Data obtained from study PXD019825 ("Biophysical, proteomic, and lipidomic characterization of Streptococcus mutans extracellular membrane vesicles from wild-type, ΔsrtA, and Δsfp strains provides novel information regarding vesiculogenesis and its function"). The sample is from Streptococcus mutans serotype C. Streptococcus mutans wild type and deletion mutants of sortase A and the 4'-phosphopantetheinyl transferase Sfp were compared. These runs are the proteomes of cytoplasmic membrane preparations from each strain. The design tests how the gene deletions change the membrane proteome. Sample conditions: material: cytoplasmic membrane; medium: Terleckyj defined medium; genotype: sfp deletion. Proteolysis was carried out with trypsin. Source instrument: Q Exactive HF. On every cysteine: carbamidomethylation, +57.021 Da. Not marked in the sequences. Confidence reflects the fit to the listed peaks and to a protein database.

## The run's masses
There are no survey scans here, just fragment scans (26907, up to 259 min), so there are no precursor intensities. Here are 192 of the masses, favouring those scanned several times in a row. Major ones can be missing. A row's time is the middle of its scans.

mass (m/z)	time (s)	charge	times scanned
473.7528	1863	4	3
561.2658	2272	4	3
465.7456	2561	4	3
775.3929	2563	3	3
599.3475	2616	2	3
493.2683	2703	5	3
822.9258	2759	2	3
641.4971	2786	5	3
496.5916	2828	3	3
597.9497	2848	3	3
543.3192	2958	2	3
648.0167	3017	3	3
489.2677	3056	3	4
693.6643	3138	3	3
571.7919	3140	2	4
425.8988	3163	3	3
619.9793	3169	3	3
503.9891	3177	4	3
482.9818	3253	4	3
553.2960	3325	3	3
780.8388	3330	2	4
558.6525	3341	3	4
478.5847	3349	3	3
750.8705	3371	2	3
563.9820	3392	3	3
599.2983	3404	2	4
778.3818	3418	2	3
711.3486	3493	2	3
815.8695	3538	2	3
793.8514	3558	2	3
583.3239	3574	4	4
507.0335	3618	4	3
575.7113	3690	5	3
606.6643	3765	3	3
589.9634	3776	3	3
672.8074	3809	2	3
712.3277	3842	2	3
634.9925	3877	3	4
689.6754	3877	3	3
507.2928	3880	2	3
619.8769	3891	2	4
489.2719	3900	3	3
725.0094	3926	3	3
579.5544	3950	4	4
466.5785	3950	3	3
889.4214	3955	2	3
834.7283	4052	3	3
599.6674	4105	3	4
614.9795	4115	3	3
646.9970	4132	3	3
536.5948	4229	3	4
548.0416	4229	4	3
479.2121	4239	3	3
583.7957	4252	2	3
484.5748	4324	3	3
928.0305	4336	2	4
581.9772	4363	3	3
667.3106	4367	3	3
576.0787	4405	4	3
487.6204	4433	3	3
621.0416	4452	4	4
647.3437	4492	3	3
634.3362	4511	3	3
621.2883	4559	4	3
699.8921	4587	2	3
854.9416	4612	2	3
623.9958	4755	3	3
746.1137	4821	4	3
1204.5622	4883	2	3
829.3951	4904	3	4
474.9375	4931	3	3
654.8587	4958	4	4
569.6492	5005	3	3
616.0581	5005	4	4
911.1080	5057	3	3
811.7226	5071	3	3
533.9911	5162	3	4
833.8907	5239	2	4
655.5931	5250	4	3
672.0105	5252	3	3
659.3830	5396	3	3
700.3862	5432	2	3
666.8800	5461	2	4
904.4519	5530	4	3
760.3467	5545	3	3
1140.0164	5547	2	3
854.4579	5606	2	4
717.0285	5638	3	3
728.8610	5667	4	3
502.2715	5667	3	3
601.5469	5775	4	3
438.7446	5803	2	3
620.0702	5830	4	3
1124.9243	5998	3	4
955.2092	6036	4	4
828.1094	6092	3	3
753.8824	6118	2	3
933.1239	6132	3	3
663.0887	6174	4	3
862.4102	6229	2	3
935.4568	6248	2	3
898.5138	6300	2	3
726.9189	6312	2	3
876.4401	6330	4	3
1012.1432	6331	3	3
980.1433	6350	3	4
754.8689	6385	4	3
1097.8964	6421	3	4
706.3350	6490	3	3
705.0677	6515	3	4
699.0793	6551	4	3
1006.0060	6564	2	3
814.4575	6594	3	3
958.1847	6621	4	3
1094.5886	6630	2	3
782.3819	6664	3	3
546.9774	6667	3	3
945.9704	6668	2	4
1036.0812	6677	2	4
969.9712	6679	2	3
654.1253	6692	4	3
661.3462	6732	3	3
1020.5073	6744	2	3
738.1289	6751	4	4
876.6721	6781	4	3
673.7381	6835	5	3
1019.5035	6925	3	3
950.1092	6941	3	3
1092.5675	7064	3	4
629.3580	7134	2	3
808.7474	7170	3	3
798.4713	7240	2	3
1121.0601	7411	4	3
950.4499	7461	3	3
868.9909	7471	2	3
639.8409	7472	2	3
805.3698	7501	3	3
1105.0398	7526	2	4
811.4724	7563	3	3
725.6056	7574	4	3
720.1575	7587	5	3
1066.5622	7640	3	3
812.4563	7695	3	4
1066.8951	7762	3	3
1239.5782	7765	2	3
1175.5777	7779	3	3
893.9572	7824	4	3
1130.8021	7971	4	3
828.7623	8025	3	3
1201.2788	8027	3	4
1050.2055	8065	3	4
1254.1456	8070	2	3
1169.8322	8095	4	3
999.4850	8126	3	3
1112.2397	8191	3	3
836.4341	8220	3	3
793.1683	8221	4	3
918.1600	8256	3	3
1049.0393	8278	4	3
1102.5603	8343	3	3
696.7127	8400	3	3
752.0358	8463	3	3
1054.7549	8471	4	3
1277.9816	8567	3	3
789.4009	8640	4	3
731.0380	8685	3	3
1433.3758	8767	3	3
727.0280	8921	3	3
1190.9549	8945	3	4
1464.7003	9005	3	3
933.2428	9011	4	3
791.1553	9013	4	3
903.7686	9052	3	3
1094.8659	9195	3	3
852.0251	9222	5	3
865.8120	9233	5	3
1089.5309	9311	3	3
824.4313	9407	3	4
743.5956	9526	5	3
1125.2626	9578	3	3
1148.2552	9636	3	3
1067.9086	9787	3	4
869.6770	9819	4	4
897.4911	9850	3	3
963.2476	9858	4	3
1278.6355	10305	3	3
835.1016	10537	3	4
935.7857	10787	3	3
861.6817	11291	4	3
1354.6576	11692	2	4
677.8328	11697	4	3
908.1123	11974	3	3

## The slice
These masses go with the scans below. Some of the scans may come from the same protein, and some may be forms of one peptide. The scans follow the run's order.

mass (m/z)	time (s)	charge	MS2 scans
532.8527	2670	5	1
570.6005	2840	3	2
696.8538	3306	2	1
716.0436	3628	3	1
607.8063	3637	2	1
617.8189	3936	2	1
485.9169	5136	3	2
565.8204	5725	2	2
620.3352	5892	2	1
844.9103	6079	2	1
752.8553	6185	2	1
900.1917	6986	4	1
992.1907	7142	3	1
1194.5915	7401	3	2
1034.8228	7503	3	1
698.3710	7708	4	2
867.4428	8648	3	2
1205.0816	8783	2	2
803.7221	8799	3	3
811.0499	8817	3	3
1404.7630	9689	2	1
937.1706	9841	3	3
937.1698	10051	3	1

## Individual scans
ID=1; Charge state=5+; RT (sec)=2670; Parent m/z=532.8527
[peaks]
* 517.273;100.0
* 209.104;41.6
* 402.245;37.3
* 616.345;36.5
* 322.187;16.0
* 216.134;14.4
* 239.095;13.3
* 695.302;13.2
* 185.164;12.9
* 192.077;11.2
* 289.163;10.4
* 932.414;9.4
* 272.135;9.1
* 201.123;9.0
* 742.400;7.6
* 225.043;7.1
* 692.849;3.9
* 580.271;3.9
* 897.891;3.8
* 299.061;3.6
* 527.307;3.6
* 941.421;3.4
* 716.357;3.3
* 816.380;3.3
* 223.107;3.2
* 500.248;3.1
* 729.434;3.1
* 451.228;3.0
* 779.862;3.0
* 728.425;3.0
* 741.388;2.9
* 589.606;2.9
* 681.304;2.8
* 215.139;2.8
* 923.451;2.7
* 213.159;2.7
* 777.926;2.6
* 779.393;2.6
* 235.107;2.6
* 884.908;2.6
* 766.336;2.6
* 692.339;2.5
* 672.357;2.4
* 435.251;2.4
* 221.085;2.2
Peptide candidates:
1. AHLEEDAGKNTHGVDGYSYVDLNR (confidence 99%)
Source protein: a variant or close relative of Aspartyl/glutamyl-tRNA(Asn/Gln) amidotransferase subunit B (gatB, Q8DSG6)
Marked peaks: 209.104 is b2, 272.135 is y2-NH3, 289.163 is y2, 322.187 is b3, 402.245 is y3, 451.228 is b4, 500.248 is y4-NH3, 517.273 is y4, 580.271 is b5, 616.345 is y5, 695.302 is b6, 766.336 is b7, 779.393 is y6, 816.380 is b16²⁺, 897.891 is b17²⁺, 932.414 is b18-H2O²⁺, 941.421 is b18²⁺

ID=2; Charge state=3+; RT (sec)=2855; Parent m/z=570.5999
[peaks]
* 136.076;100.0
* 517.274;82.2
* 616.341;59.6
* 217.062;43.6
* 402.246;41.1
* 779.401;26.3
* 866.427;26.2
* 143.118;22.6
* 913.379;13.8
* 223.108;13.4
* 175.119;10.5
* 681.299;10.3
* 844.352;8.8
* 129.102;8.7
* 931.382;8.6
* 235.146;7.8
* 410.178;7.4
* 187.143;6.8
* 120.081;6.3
Relative to scan 1, this peptide measures about 950.45 Da lighter. Recurring here: scan 1's y3, y4, y5 and y6.
Peptide candidates:
1. NTHGVDGYSYVDLNR (confidence 99%)
Source protein: a variant or close relative of Aspartyl/glutamyl-tRNA(Asn/Gln) amidotransferase subunit B (gatB, Q8DSG6)
Marked peaks: 136.076 is immonium Y, 175.119 is y1, 402.246 is y3, 410.178 is b4, 517.274 is y4, 616.341 is y5, 681.299 is b7, 779.401 is y6, 844.352 is b8, 866.427 is y7, 913.379 is b9-H2O, 931.382 is b9

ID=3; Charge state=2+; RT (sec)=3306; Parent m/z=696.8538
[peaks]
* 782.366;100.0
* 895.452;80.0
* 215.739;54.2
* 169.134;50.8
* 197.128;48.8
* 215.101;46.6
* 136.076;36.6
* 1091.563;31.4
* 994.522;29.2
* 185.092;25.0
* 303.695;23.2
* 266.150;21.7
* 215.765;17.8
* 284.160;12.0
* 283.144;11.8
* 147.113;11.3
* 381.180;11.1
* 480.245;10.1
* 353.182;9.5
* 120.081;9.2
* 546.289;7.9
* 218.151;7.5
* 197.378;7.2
Peptide candidates:
1. VDSPVLSSQDFAK (confidence 99%)
Source protein: Glutamate synthase large subunit (gltB, A0AAX1K0V6)
Marked peaks: 120.081 is immonium F, 147.113 is y1, 169.134 is internal PV-CO, 185.092 is internal SP, 197.128 is internal PV, 215.101 is b2, 218.151 is y2, 266.150 is internal SPV-H2O, 284.160 is internal SPV, 381.180 is b4-H2O, 480.245 is y4, 546.289 is y10²⁺, 782.366 is y7, 895.452 is y8, 994.522 is y9, 1091.563 is y10

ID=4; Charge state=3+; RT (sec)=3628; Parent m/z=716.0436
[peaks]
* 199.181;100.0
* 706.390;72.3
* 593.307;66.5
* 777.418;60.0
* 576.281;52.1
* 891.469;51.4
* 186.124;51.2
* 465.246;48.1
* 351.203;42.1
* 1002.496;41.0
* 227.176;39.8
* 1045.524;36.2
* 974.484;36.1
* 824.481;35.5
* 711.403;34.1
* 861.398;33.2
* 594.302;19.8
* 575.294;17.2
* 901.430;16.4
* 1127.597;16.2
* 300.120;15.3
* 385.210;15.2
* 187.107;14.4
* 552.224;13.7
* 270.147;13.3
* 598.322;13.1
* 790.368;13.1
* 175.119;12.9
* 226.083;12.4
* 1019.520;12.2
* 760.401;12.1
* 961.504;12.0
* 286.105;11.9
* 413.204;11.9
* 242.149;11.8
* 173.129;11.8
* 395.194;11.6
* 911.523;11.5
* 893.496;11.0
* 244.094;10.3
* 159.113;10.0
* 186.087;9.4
Peptide candidates:
1. ILGKPDSISTDQNAIQNGFK (confidence 99%)
Source protein: DUF4947 domain-containing protein (IGS65_007105, A0AAX1K200)
Marked peaks: 186.087 is internal NA, 186.124 is internal GK, 199.181 is a2, 227.176 is b2, 242.149 is internal IQ, 244.094 is internal DQ, 300.120 is internal PDS, 351.203 is y3, 413.204 is internal PDSI, 465.246 is y4, 576.281 is y5-NH3, 593.307 is y5, 706.390 is y6, 711.403 is b7, 760.401 is y7-NH3, 777.418 is y7, 824.481 is b8, 891.469 is y8, 893.496 is b9-H2O, 911.523 is b9, 1002.496 is y9-NH3, 1019.520 is y9, 1127.597 is b11

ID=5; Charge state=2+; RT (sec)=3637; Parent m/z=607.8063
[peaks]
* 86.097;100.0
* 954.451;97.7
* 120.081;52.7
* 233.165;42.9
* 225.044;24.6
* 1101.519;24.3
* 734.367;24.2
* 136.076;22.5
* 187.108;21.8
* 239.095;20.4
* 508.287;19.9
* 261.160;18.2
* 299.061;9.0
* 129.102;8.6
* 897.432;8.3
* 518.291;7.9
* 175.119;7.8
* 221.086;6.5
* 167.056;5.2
Peptide candidates:
1. IFGYTDETIR (confidence 99%)
Source protein: Glutamate synthase large subunit (gltB, A0AAX1K0V6)
Marked peaks: 86.097 is immonium L/I, 120.081 is immonium F, 136.076 is immonium Y, 175.119 is y1, 233.165 is a2, 261.160 is b2, 518.291 is y4, 734.367 is y6, 897.432 is y7, 954.451 is y8, 1101.519 is y9

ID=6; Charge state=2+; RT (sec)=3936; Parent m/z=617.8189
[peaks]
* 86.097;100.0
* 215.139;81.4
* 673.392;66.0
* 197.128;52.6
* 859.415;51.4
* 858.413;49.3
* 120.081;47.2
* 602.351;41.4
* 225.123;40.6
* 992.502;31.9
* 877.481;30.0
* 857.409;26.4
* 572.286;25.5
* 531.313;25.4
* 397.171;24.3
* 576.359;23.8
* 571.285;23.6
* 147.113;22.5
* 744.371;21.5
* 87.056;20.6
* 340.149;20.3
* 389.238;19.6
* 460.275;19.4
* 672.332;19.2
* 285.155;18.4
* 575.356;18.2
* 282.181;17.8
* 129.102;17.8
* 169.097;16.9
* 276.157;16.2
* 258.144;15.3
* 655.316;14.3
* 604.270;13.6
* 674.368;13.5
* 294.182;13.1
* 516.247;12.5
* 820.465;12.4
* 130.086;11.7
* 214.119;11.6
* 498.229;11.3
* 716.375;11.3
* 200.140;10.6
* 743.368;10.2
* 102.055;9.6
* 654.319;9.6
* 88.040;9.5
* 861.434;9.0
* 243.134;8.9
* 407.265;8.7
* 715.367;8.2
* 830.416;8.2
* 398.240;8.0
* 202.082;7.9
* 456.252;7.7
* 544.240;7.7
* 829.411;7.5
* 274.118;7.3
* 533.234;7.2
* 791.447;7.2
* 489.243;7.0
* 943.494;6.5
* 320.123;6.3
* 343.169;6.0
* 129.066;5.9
Peptide candidates:
1. ELDGFAAAAIEK (confidence 99%)
Source protein: Glutamate synthase large subunit (gltB, A0AAX1K0V6)
Marked peaks: 86.097 is immonium L/I, 88.040 is immonium D, 102.055 is a1, 120.081 is immonium F, 129.102 is y1-H2O, 130.086 is y1-NH3, 147.113 is y1, 214.119 is internal AAA, 215.139 is a2, 225.123 is b2-H2O, 243.134 is b2, 258.144 is y2-H2O, 276.157 is y2, 285.155 is internal AAAA, 320.123 is internal DGF, 340.149 is b3-H2O, 389.238 is y3, 397.171 is b4-H2O, 460.275 is y4, 531.313 is y5, 544.240 is b5-H2O, 602.351 is y6, 673.392 is y7, 820.465 is y8, 877.481 is y9, 992.502 is y10
Further peaks fit a co-eluting peptide: RGELDTANISNTPALFK (3+), giving 294.182 is y2, 407.265 is y3, 571.285 is b5, 575.356 is y5, 672.332 is b6, 743.368 is b7, 857.409 is b8

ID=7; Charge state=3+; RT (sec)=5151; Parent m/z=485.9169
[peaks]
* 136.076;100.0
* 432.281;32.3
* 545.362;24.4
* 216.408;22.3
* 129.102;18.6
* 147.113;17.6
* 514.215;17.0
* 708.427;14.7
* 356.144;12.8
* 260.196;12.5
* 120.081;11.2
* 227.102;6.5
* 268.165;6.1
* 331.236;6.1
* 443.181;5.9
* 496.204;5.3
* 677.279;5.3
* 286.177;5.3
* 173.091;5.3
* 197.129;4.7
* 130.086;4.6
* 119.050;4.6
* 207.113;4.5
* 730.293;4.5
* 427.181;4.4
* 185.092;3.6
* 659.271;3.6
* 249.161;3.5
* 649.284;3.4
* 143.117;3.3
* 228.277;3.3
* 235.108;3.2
Peptide candidates:
1. SPEEAYAYLTALK (confidence 99%)
Source protein: Aspartyl/glutamyl-tRNA(Asn/Gln) amidotransferase subunit B (gatB, Q8DSG6)
Marked peaks: 129.102 is y1-H2O, 130.086 is y1-NH3, 136.076 is immonium Y, 147.113 is y1, 173.091 is internal TA, 185.092 is b2, 207.113 is internal AY-CO, 227.102 is internal PE, 235.108 is internal AY, 260.196 is y2, 268.165 is internal LTA-H2O, 286.177 is internal LTA, 331.236 is y3, 356.144 is internal PEE, 427.181 is internal PEEA, 432.281 is y4, 443.181 is b4, 496.204 is b5-H2O, 514.215 is b5, 545.362 is y5, 649.284 is a6, 659.271 is b6-H2O, 677.279 is b6, 708.427 is y6

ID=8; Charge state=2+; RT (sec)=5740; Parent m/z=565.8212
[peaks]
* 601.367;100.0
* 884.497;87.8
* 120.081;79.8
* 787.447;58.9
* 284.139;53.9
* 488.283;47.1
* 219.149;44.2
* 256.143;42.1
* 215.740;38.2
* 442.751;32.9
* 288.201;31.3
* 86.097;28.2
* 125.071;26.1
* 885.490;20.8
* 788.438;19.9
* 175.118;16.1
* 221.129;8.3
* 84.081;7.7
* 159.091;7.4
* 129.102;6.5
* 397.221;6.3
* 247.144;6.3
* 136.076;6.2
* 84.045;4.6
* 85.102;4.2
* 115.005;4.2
Peptide candidates:
1. VFPWIAEIR (confidence 99%)
Source protein: Glutamate synthase large subunit (gltB, A0AAX1K0V6)
Marked peaks: 84.045 is immonium E-H2O, 86.097 is immonium L/I, 120.081 is immonium F, 159.091 is immonium W, 175.118 is y1, 219.149 is a2, 247.144 is b2, 256.143 is internal PW-CO, 284.139 is internal PW, 288.201 is y2, 397.221 is internal PWI, 442.751 is y7²⁺, 488.283 is y4, 601.367 is y5, 787.447 is y6, 884.497 is y7

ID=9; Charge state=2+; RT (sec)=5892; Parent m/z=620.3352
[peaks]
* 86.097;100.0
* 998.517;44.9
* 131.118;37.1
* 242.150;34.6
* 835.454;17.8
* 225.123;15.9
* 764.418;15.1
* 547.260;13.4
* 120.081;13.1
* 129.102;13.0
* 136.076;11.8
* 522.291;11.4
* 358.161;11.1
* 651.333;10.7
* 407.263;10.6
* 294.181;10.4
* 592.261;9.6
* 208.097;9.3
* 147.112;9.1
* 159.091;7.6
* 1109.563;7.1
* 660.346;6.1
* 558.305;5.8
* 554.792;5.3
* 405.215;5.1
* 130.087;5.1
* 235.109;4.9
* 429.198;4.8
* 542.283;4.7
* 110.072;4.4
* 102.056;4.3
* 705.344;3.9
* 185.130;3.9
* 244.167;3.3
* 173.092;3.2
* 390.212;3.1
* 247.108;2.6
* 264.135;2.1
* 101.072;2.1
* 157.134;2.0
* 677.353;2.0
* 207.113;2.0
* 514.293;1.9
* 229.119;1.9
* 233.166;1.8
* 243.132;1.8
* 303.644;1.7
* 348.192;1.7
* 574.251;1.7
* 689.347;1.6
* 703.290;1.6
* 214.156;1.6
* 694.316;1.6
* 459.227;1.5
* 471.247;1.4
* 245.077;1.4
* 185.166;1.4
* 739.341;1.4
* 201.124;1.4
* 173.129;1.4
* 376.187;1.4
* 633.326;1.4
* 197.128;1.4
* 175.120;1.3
Peptide candidates:
1. LQYALEDLFK (confidence 99%)
Source protein: Glutamate synthase large subunit (gltB, A0AAX1K0V6)
Marked peaks: 86.097 is immonium L/I, 101.072 is immonium Q, 102.056 is immonium E, 120.081 is immonium F, 129.102 is y1-H2O, 130.087 is y1-NH3, 136.076 is immonium Y, 147.112 is y1, 157.134 is internal AL-CO, 185.130 is internal AL, 201.124 is internal DL-CO, 207.113 is internal YA-CO, 214.156 is a2, 225.123 is b2-NH3, 229.119 is internal DL, 235.109 is internal YA, 242.150 is b2, 243.132 is internal LE, 245.077 is internal ED, 294.181 is y2, 348.192 is internal YAL, 358.161 is internal LED, 376.187 is internal DLF, 405.215 is b3, 407.263 is y3, 429.198 is internal ALED, 459.227 is b4-NH3, 471.247 is internal LEDL, 522.291 is y4, 633.326 is y5-H2O, 651.333 is y5, 764.418 is y6, 835.454 is y7, 998.517 is y8
Further peaks fit a co-eluting peptide: FRQDILDEIDKVHFYPAWGK (4+), giving 390.212 is y3, 547.260 is b4, 558.305 is y5, 660.346 is b5

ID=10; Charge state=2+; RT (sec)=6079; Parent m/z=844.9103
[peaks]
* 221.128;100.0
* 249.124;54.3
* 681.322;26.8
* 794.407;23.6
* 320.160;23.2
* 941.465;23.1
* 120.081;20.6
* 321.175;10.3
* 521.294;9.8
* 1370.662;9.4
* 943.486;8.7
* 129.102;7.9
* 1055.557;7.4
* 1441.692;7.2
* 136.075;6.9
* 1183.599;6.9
Peptide candidates:
1. TFAADELFICSLSSK (confidence 99%)
Source protein: Glutamate synthase large subunit (gltB, A0AAX1K0V6)
Marked peaks: 120.081 is immonium F, 129.102 is y1-H2O, 221.128 is a2, 249.124 is b2, 320.160 is b3, 321.175 is y3, 521.294 is y5, 681.322 is y6, 794.407 is y7, 941.465 is y8, 1183.599 is y10

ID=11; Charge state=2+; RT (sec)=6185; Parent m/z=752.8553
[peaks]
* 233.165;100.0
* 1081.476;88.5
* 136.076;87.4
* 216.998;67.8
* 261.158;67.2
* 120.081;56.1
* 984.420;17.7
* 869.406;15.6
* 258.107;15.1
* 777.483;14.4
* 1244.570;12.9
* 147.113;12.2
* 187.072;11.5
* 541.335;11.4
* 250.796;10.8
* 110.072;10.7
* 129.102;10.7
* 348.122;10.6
Peptide candidates:
1. LFYPDLSDEMFK (confidence 90%)
Source protein: Glutamate synthase large subunit (gltB, A0AAX1K0V6)
Marked peaks: 120.081 is immonium F, 129.102 is y1-H2O, 136.076 is immonium Y, 147.113 is y1, 233.165 is a2, 261.158 is b2, 869.406 is y7, 984.420 is y8, 1081.476 is y9, 1244.570 is y10

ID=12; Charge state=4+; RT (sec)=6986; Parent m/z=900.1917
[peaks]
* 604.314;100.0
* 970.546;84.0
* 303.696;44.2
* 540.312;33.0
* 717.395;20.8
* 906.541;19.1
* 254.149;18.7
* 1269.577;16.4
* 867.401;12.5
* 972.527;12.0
Peptide candidates:
1. IFSPAPAHFGEDPNANTNIVDWSFPGVLPVM[Oxidation]NK (confidence 60%)
Source protein: Aspartyl/glutamyl-tRNA(Asn/Gln) amidotransferase subunit B (gatB, Q8DSG6), if the peptide is right
Marked peaks: 254.149 is internal PGV, 540.312 is y5-CH4SO, 604.314 is y5, 717.395 is y6, 906.541 is y9-CH4SO, 970.546 is y9, 1269.577 is b12

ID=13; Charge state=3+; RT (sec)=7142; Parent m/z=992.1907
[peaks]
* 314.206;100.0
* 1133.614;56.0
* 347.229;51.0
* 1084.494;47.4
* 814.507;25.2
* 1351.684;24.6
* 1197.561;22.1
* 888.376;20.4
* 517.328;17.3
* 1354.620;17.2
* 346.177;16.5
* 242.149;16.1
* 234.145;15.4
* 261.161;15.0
Peptide candidates:
1. TVILPMSEKGEEPVISMGFDSPLAVLSK (confidence 90%)
Source protein: Glutamate synthase large subunit (gltB, A0AAX1K0V6)
Marked peaks: 234.145 is y2, 314.206 is b3, 347.229 is y3, 517.328 is y5, 814.507 is y8, 1133.614 is y11, 1351.684 is y13

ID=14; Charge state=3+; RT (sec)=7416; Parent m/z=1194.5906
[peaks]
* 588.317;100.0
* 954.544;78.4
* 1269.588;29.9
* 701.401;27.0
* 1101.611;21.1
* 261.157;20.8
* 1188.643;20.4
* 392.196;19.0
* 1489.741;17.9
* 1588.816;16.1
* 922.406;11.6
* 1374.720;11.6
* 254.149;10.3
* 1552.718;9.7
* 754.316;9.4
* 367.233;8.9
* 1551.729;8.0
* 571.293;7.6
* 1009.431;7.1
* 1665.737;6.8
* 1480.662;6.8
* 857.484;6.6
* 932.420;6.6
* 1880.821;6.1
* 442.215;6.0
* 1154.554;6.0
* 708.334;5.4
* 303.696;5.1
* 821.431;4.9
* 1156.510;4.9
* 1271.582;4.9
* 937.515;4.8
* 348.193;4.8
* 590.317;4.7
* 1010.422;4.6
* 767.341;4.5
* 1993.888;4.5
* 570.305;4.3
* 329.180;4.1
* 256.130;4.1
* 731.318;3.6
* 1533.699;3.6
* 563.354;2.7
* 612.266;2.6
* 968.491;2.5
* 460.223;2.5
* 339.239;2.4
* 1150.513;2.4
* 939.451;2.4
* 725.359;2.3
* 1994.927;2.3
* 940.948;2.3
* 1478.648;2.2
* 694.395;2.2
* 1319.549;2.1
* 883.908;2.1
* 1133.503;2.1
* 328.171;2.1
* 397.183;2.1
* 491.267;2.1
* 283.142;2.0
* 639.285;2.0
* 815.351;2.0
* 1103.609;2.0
Peptide candidates:
1. IFSPAPAHFGEDPNANTNIVDWSFPGVLPVMNK (confidence 99%)
Source protein: Aspartyl/glutamyl-tRNA(Asn/Gln) amidotransferase subunit B (gatB, Q8DSG6)
Marked peaks: 254.149 is internal PGV, 256.130 is internal SPA, 261.157 is b2, 283.142 is internal PNA, 328.171 is internal PVM, 329.180 is internal TNI, 348.193 is b3, 367.233 is internal PGVL, 392.196 is y3, 397.183 is internal PNAN, 491.267 is y4, 563.354 is internal PGVLPV, 571.293 is y5-NH3, 588.317 is y5, 639.285 is internal PAHFGE, 701.401 is y6, 821.431 is b8, 857.484 is y8, 883.908 is b17²⁺, 932.420 is b18-NH3²⁺, 937.515 is y9-NH3, 940.948 is b18²⁺, 954.544 is y9, 968.491 is b9, 1101.611 is y10, 1154.554 is b11, 1188.643 is y11, 1269.588 is b12, 1374.720 is y12, 1480.662 is b14, 1489.741 is y13, 1533.699 is b15-H2O, 1551.729 is b15, 1588.816 is y14, 1665.737 is b16, 1880.821 is b18

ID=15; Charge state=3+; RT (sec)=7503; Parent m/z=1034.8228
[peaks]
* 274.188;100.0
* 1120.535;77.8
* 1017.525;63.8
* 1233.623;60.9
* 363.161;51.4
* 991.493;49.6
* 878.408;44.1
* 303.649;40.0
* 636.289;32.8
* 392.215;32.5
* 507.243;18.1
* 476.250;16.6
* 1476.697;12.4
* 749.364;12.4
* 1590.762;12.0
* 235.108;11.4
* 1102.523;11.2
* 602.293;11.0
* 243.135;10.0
Peptide candidates:
1. AYQISQFDEPIGYNGWIEIELEDGSTK (confidence 99%)
Source protein: Aspartyl/glutamyl-tRNA(Asn/Gln) amidotransferase subunit B (gatB, Q8DSG6)
Marked peaks: 235.108 is b2, 243.135 is internal IE, 363.161 is b3, 392.215 is y4, 476.250 is b4, 507.243 is y5, 602.293 is internal PIGYNG, 636.289 is y6, 749.364 is y7, 878.408 is y8, 991.493 is y9, 1102.523 is y10-H2O, 1120.535 is y10, 1233.623 is y11, 1476.697 is y13, 1590.762 is y14

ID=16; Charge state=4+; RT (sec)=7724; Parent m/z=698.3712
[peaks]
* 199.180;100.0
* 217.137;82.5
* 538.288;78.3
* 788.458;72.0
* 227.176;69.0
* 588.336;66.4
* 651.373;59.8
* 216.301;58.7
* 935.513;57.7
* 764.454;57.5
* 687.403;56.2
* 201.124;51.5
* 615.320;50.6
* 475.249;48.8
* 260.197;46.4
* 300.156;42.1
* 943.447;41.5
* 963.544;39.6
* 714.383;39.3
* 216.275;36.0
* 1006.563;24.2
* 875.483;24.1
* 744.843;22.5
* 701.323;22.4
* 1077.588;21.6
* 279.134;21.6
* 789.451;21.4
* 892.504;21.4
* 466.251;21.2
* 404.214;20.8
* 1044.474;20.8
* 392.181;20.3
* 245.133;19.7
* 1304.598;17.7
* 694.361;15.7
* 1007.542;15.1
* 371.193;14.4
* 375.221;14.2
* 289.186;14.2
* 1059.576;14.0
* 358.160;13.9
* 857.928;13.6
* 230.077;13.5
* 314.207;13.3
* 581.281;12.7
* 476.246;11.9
Peptide candidates:
1. LISPPPHHDIYSIEDLAQLIYDLK (confidence 90%)
Source protein: Glutamate synthase large subunit (gltB, A0AAX1K0V6)
Marked peaks: 199.180 is a2, 227.176 is b2, 260.197 is y2, 300.156 is internal DLA, 314.207 is b3, 358.160 is internal IED, 375.221 is y3, 392.181 is internal DIY, 538.288 is y4, 651.373 is y5, 764.454 is y6, 857.928 is b15²⁺, 875.483 is y7-NH3, 892.504 is y7, 963.544 is y8

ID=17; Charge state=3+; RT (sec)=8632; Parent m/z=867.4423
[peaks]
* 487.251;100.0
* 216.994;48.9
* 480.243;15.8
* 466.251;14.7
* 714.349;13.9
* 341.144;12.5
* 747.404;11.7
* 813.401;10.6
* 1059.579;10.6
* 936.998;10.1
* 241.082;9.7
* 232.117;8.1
Peptide candidates:
1. EEEIDLPPLGDYAVAQLFLPQDK (confidence 60%)
Source protein: Glutamate synthase large subunit (gltB, A0AAX1K0V6), if the peptide is right
Marked peaks: 241.082 is b2-H2O, 341.144 is internal PQD, 480.243 is internal PPLGD, 487.251 is y4, 747.404 is y6, 1059.579 is y9

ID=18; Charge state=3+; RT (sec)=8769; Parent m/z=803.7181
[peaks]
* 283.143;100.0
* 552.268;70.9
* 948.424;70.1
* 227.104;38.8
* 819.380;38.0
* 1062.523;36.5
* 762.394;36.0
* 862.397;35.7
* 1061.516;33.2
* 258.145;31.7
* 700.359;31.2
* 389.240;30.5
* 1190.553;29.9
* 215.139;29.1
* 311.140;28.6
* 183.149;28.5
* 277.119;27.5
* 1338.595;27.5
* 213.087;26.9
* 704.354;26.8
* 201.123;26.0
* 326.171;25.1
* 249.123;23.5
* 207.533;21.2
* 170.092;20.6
Peptide candidates:
1. YFPEPDLPIFEIEDEWIEK (confidence 90%)
Source protein: Aspartyl/glutamyl-tRNA(Asn/Gln) amidotransferase subunit B (gatB, Q8DSG6)
Marked peaks: 213.087 is internal PD, 227.104 is internal PE, 249.123 is internal FE-CO, 258.145 is y2-H2O, 277.119 is internal FE, 283.143 is a2, 311.140 is b2, 326.171 is internal PDL, 389.240 is y3, 552.268 is internal PEPDL, 704.354 is y5, 819.380 is y6, 862.397 is b7, 948.424 is y7, 1061.516 is y8, 1062.523 is y8+i, 1190.553 is y9

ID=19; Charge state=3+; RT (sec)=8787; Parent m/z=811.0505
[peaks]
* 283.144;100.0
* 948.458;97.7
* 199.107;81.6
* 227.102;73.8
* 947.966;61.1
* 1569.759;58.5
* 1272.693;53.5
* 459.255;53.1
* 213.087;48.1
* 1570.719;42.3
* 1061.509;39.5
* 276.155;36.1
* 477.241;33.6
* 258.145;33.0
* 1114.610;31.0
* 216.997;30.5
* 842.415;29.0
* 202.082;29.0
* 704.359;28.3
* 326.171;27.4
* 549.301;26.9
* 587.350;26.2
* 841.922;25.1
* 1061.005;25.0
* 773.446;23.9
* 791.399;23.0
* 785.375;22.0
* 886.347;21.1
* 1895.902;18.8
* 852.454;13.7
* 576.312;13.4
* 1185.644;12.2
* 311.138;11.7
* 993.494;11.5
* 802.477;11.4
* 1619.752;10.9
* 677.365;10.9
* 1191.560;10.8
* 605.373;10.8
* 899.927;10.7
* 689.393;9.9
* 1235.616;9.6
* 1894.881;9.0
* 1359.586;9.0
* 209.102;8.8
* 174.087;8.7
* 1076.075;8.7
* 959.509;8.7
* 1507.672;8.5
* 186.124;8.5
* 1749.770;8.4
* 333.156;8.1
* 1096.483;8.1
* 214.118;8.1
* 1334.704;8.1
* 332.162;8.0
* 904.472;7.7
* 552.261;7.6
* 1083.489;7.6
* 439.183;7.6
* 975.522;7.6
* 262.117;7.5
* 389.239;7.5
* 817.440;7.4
Against scan 18, this peptide measures about 22.00 Da heavier. Recurring here: scan 18's b2, y3, y5 and y8.
Peptide candidates:
1. YFPEPDLPIFEIEDEWIEK + a sodium ion in place of a proton (+21.982 Da) (site open) (confidence 90%)
Source protein: Aspartyl/glutamyl-tRNA(Asn/Gln) amidotransferase subunit B (gatB, Q8DSG6)
Marked peaks: 258.145 is y2-H2O, 276.155 is y2, 283.144 is a2, 311.138 is b2, 326.171 is internal PDL, 389.239 is y3, 439.183 is internal PEPD, 704.359 is y5, 785.375 is y12²⁺, 841.922 is y13²⁺, 947.966 is y15²⁺, 1061.005 is y17²⁺, 1061.509 is y8, 1359.586 is y10, 1569.759 is y12, 1894.881 is y15

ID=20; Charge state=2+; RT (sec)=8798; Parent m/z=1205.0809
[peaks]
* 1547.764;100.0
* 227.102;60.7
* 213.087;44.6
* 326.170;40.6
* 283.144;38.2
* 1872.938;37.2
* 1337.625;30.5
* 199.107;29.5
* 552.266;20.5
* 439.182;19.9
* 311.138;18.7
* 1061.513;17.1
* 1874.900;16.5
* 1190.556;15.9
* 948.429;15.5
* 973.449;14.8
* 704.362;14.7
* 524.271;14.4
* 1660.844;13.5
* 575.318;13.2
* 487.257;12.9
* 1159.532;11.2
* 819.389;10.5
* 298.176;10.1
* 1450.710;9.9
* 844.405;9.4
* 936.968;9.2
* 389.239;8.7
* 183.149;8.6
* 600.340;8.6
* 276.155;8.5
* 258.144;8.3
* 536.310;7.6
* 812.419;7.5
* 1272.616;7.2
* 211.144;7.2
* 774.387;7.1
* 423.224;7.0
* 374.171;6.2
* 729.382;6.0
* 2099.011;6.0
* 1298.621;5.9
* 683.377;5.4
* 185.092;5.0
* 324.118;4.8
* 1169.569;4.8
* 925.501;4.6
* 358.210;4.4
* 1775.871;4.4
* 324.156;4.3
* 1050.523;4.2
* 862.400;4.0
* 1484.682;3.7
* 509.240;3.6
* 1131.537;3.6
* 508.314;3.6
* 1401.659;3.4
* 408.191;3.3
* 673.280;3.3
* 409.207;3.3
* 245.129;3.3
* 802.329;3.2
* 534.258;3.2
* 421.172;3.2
Same neutral mass as scan 18, in a different charge state and at about the same time. Recurring here: that scan's b2, b7, y3, y5, y6, y7, y8 and y9.
Peptide candidates:
1. YFPEPDLPIFEIEDEWIEK (confidence 99%)
Source protein: Aspartyl/glutamyl-tRNA(Asn/Gln) amidotransferase subunit B (gatB, Q8DSG6)
Marked peaks: 183.149 is internal LP-CO, 185.092 is internal PD-CO, 199.107 is internal PE-CO, 211.144 is internal LP, 213.087 is internal PD, 227.102 is internal PE, 245.129 is internal FP, 258.144 is y2-H2O, 276.155 is y2, 283.144 is a2, 311.138 is b2, 324.156 is internal PEP, 326.170 is internal PDL, 358.210 is internal PIF, 374.171 is internal FPE, 389.239 is y3, 408.191 is b3, 423.224 is internal PDLP, 439.182 is internal PEPD, 487.257 is internal PIFE, 536.310 is internal PDLPI, 552.266 is internal PEPDL, 575.318 is y4, 600.340 is internal PIFEI, 683.377 is internal PDLPIF, 704.362 is y5, 729.382 is internal PIFEIE, 774.387 is y12²⁺, 819.389 is y6, 862.400 is b7, 936.968 is y15²⁺, 948.429 is y7, 1061.513 is y8, 1190.556 is y9, 1337.625 is y10, 1450.710 is y11, 1547.764 is y12, 1660.844 is y13, 1775.871 is y14, 1872.938 is y15, 2099.011 is y17

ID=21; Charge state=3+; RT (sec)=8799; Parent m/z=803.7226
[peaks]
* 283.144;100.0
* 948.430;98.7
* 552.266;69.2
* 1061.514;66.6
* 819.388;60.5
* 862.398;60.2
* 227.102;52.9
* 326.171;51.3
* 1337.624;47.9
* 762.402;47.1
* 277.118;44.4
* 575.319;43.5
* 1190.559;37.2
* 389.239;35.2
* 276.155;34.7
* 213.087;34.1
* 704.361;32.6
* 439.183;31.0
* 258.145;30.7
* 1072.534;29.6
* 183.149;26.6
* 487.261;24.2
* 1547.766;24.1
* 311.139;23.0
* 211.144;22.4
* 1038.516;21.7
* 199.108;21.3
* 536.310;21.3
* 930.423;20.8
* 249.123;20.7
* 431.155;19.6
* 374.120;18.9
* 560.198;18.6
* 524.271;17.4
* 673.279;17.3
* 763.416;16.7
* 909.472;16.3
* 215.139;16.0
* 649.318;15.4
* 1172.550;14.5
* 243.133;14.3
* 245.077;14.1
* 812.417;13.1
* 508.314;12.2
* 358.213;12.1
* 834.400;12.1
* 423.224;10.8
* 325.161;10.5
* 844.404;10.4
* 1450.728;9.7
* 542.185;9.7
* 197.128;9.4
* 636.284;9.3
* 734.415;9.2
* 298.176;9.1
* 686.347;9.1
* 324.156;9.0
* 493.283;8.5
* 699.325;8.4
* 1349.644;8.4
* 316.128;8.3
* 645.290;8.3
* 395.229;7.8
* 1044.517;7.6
Same neutral mass as scan 20, in a different charge state and at about the same time. Recurring here: that scan's y4, y5, y6, y7, y8, y9, y10 and y12.
Peptide candidates:
1. YFPEPDLPIFEIEDEWIEK (confidence 99%)
Source protein: Aspartyl/glutamyl-tRNA(Asn/Gln) amidotransferase subunit B (gatB, Q8DSG6)
Marked peaks: 183.149 is internal LP-CO, 199.108 is internal PE-CO, 211.144 is internal LP, 213.087 is internal PD, 215.139 is internal EI-CO, 227.102 is internal PE, 243.133 is internal EI, 245.077 is internal ED, 249.123 is internal FE-CO, 258.145 is y2-H2O, 276.155 is y2, 277.118 is internal FE, 283.144 is a2, 311.139 is b2, 316.128 is internal EW, 324.156 is internal PEP, 326.171 is internal PDL, 358.213 is internal PIF, 374.120 is internal EDE, 389.239 is y3, 423.224 is internal PDLP, 431.155 is internal DEW, 439.183 is internal PEPD, 536.310 is internal PDLPI, 552.266 is internal PEPDL, 560.198 is internal EDEW, 575.319 is y4, 649.318 is internal PEPDLP, 686.347 is y5-H2O, 704.361 is y5, 819.388 is y6, 834.400 is a7, 862.398 is b7, 930.423 is y7-H2O, 948.430 is y7, 1061.514 is y8, 1072.534 is b9, 1172.550 is y9-H2O, 1190.559 is y9, 1337.624 is y10, 1547.766 is y12

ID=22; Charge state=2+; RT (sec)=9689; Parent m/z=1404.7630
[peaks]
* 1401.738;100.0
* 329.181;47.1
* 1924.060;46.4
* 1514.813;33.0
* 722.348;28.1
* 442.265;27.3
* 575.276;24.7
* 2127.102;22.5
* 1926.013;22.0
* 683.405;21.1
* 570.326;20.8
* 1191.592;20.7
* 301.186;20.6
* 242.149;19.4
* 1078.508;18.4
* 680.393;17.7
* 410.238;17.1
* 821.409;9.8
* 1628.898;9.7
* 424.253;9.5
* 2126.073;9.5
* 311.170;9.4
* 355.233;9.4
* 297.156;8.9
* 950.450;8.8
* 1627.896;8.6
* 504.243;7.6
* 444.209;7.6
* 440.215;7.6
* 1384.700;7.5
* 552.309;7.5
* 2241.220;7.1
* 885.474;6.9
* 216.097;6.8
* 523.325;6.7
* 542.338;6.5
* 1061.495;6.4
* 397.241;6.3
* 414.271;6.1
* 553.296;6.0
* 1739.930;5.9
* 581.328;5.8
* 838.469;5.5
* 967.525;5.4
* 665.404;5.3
Peptide candidates:
1. SAGLIQISDPAQLLPIIQEVFANNEK (confidence 99%)
Source protein: Aspartyl/glutamyl-tRNA(Asn/Gln) amidotransferase subunit B (gatB, Q8DSG6)
Marked peaks: 216.097 is b3, 242.149 is internal IQ, 297.156 is internal PAQ, 301.186 is a4, 311.170 is b4-H2O, 329.181 is b4, 355.233 is internal LIQ, 410.238 is internal PAQL, 414.271 is a5, 424.253 is b5-H2O, 442.265 is b5, 444.209 is internal QISD, 504.243 is y4, 523.325 is internal PAQLL, 552.309 is b6-H2O, 553.296 is b6-NH3, 570.326 is b6, 575.276 is y5, 581.328 is internal PIIQE, 665.404 is b7-H2O, 680.393 is internal PIIQEV, 683.405 is b7, 722.348 is y6, 821.409 is y7, 885.474 is b9, 950.450 is y8, 1061.495 is y9-NH3, 1078.508 is y9, 1191.592 is y10, 1384.700 is y12-NH3, 1401.738 is y12, 1514.813 is y13, 1627.896 is y14, 1628.898 is y14+i, 1924.060 is y17, 2126.073 is y19

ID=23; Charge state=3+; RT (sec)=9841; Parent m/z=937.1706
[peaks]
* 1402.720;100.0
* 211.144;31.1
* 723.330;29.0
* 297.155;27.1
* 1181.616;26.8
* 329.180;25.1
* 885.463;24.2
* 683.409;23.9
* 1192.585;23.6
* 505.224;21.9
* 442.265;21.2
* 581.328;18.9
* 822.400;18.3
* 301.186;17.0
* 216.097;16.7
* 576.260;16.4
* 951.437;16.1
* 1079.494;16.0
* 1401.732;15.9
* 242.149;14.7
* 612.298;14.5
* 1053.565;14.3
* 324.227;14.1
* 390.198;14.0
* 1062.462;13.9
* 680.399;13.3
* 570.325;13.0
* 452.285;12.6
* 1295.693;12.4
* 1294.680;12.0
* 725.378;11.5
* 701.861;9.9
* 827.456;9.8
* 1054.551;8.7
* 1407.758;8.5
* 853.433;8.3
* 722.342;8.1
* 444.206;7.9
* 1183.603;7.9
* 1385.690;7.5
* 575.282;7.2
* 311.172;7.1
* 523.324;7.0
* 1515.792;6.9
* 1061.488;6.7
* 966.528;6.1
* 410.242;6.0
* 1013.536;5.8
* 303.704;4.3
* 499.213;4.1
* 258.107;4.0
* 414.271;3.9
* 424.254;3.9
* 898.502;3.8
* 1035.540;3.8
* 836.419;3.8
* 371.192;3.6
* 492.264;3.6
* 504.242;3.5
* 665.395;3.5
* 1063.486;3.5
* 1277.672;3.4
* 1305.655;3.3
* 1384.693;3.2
Against scan 22, this peptide measures about 0.98 Da heavier. Shared peaks include that scan's b3, b4, b5, b6, b7 and b9. Moved by the same mass: that scan's y4 to 505.224, y5 to 576.260, y6 to 723.330, y7 to 822.400, y8 to 951.437.
Peptide candidates:
1. SAGLIQISDPAQLLPIIQEVFAN[Deamidated]NEK (confidence 95%)
Source protein: Aspartyl/glutamyl-tRNA(Asn/Gln) amidotransferase subunit B (gatB, Q8DSG6)
Marked peaks: 211.144 is internal LP, 216.097 is b3, 242.149 is internal IQ, 258.107 is internal QE, 297.155 is internal PAQ, 301.186 is a4, 311.172 is b4-H2O, 324.227 is internal LLP, 329.180 is b4, 371.192 is internal IQE, 390.198 is y3, 414.271 is a5, 424.254 is b5-H2O, 442.265 is b5, 444.206 is internal QISD, 452.285 is internal QLLP, 504.242 is internal QEVF, 505.224 is y4, 523.324 is internal PAQLL, 570.325 is b6, 576.260 is y5, 581.328 is internal PIIQE, 665.395 is b7-H2O, 680.399 is internal PIIQEV, 683.409 is b7, 701.861 is y12²⁺, 723.330 is y6, 822.400 is y7, 885.463 is b9, 951.437 is y8, 1035.540 is b11-H2O, 1053.565 is b11, 1061.488 is y9-H2O, 1062.462 is y9-NH3, 1079.494 is y9, 1181.616 is b12, 1192.585 is y10, 1277.672 is b13-NH3, 1294.680 is b13, 1295.693 is b13+i, 1305.655 is y11, 1384.693 is y12-H2O, 1385.690 is y12-NH3, 1402.720 is y12, 1407.758 is b14, 1515.792 is y13

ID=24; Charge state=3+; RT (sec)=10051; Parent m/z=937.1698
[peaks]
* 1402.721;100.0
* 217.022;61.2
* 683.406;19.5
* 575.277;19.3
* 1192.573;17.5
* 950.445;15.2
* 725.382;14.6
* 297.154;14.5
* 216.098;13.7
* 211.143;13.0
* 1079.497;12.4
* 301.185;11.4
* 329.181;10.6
Same precursor as scan 23, but 3 min later. A modification may sit on another residue here, which would move the fragments between the two sites. Recurring here: that scan's b3, b4, b7, y9, y10 and y12.
Peptide candidates:
1. SAGLIQISDPAQLLPIIQ[Deamidated]EVFANNEK (confidence 85%)
Source protein: Aspartyl/glutamyl-tRNA(Asn/Gln) amidotransferase subunit B (gatB, Q8DSG6)
Marked peaks: 211.143 is internal LP, 216.098 is b3, 297.154 is internal PAQ, 301.185 is a4, 329.181 is b4, 575.277 is y5, 683.406 is b7, 950.445 is y8, 1079.497 is y9, 1192.573 is y10, 1402.721 is y12

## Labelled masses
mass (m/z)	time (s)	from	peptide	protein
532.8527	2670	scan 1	AHLEEDAGKNTHGVDGYSYVDLNR	a variant or close relative of gatB
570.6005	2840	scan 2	NTHGVDGYSYVDLNR	a variant or close relative of gatB
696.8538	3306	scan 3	VDSPVLSSQDFAK	gltB
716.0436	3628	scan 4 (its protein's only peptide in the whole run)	ILGKPDSISTDQNAIQNGFK	DUF4947 domain-containing protein (A0AAX1K200) (rests on one peptide)
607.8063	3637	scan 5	IFGYTDETIR	gltB
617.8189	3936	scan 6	ELDGFAAAAIEK	gltB
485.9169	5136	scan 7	SPEEAYAYLTALK	gatB
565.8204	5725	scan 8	VFPWIAEIR	gltB
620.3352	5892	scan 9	LQYALEDLFK	gltB
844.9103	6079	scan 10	TFAADELFICSLSSK	gltB
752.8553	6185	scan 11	LFYPDLSDEMFK	gltB
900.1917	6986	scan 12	IFSPAPAHFGEDPNANTNIVDWSFPGVLPVM[Oxidation]NK (uncertain)	gatB, if the peptide is right
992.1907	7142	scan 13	TVILPMSEKGEEPVISMGFDSPLAVLSK	gltB
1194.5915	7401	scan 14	IFSPAPAHFGEDPNANTNIVDWSFPGVLPVMNK	gatB
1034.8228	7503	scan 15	AYQISQFDEPIGYNGWIEIELEDGSTK	gatB
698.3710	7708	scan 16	LISPPPHHDIYSIEDLAQLIYDLK	gltB
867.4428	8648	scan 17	EEEIDLPPLGDYAVAQLFLPQDK (uncertain)	gltB, if the peptide is right
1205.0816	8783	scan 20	YFPEPDLPIFEIEDEWIEK	gatB
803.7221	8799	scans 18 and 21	YFPEPDLPIFEIEDEWIEK	gatB
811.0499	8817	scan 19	YFPEPDLPIFEIEDEWIEK + a sodium ion in place of a proton (+21.982 Da) (site open)	gatB
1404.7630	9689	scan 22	SAGLIQISDPAQLLPIIQEVFANNEK	gatB
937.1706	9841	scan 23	SAGLIQISDPAQLLPIIQEVFAN[Deamidated]NEK	gatB
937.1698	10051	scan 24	SAGLIQISDPAQLLPIIQ[Deamidated]EVFANNEK	gatB

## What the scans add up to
- Scans 1, 2, 7, 14, 15, 18, 19, 20, 21, 22, 23 and 24: 7 peptides of Aspartyl/glutamyl-tRNA(Asn/Gln) amidotransferase subunit B (gatB, Q8DSG6) or of its close relatives. Scan 12 may belong here too.
- Scans 3, 5, 6, 8, 9, 10, 11, 13 and 16: 9 peptides of Glutamate synthase large subunit (gltB, A0AAX1K0V6). These scans cover residues 181-195, 210-221, 453-490, 545-557, 585-594, 948-956, 964-987 and 1208-1219 of its 1505 residues. Scan 17 may belong here too.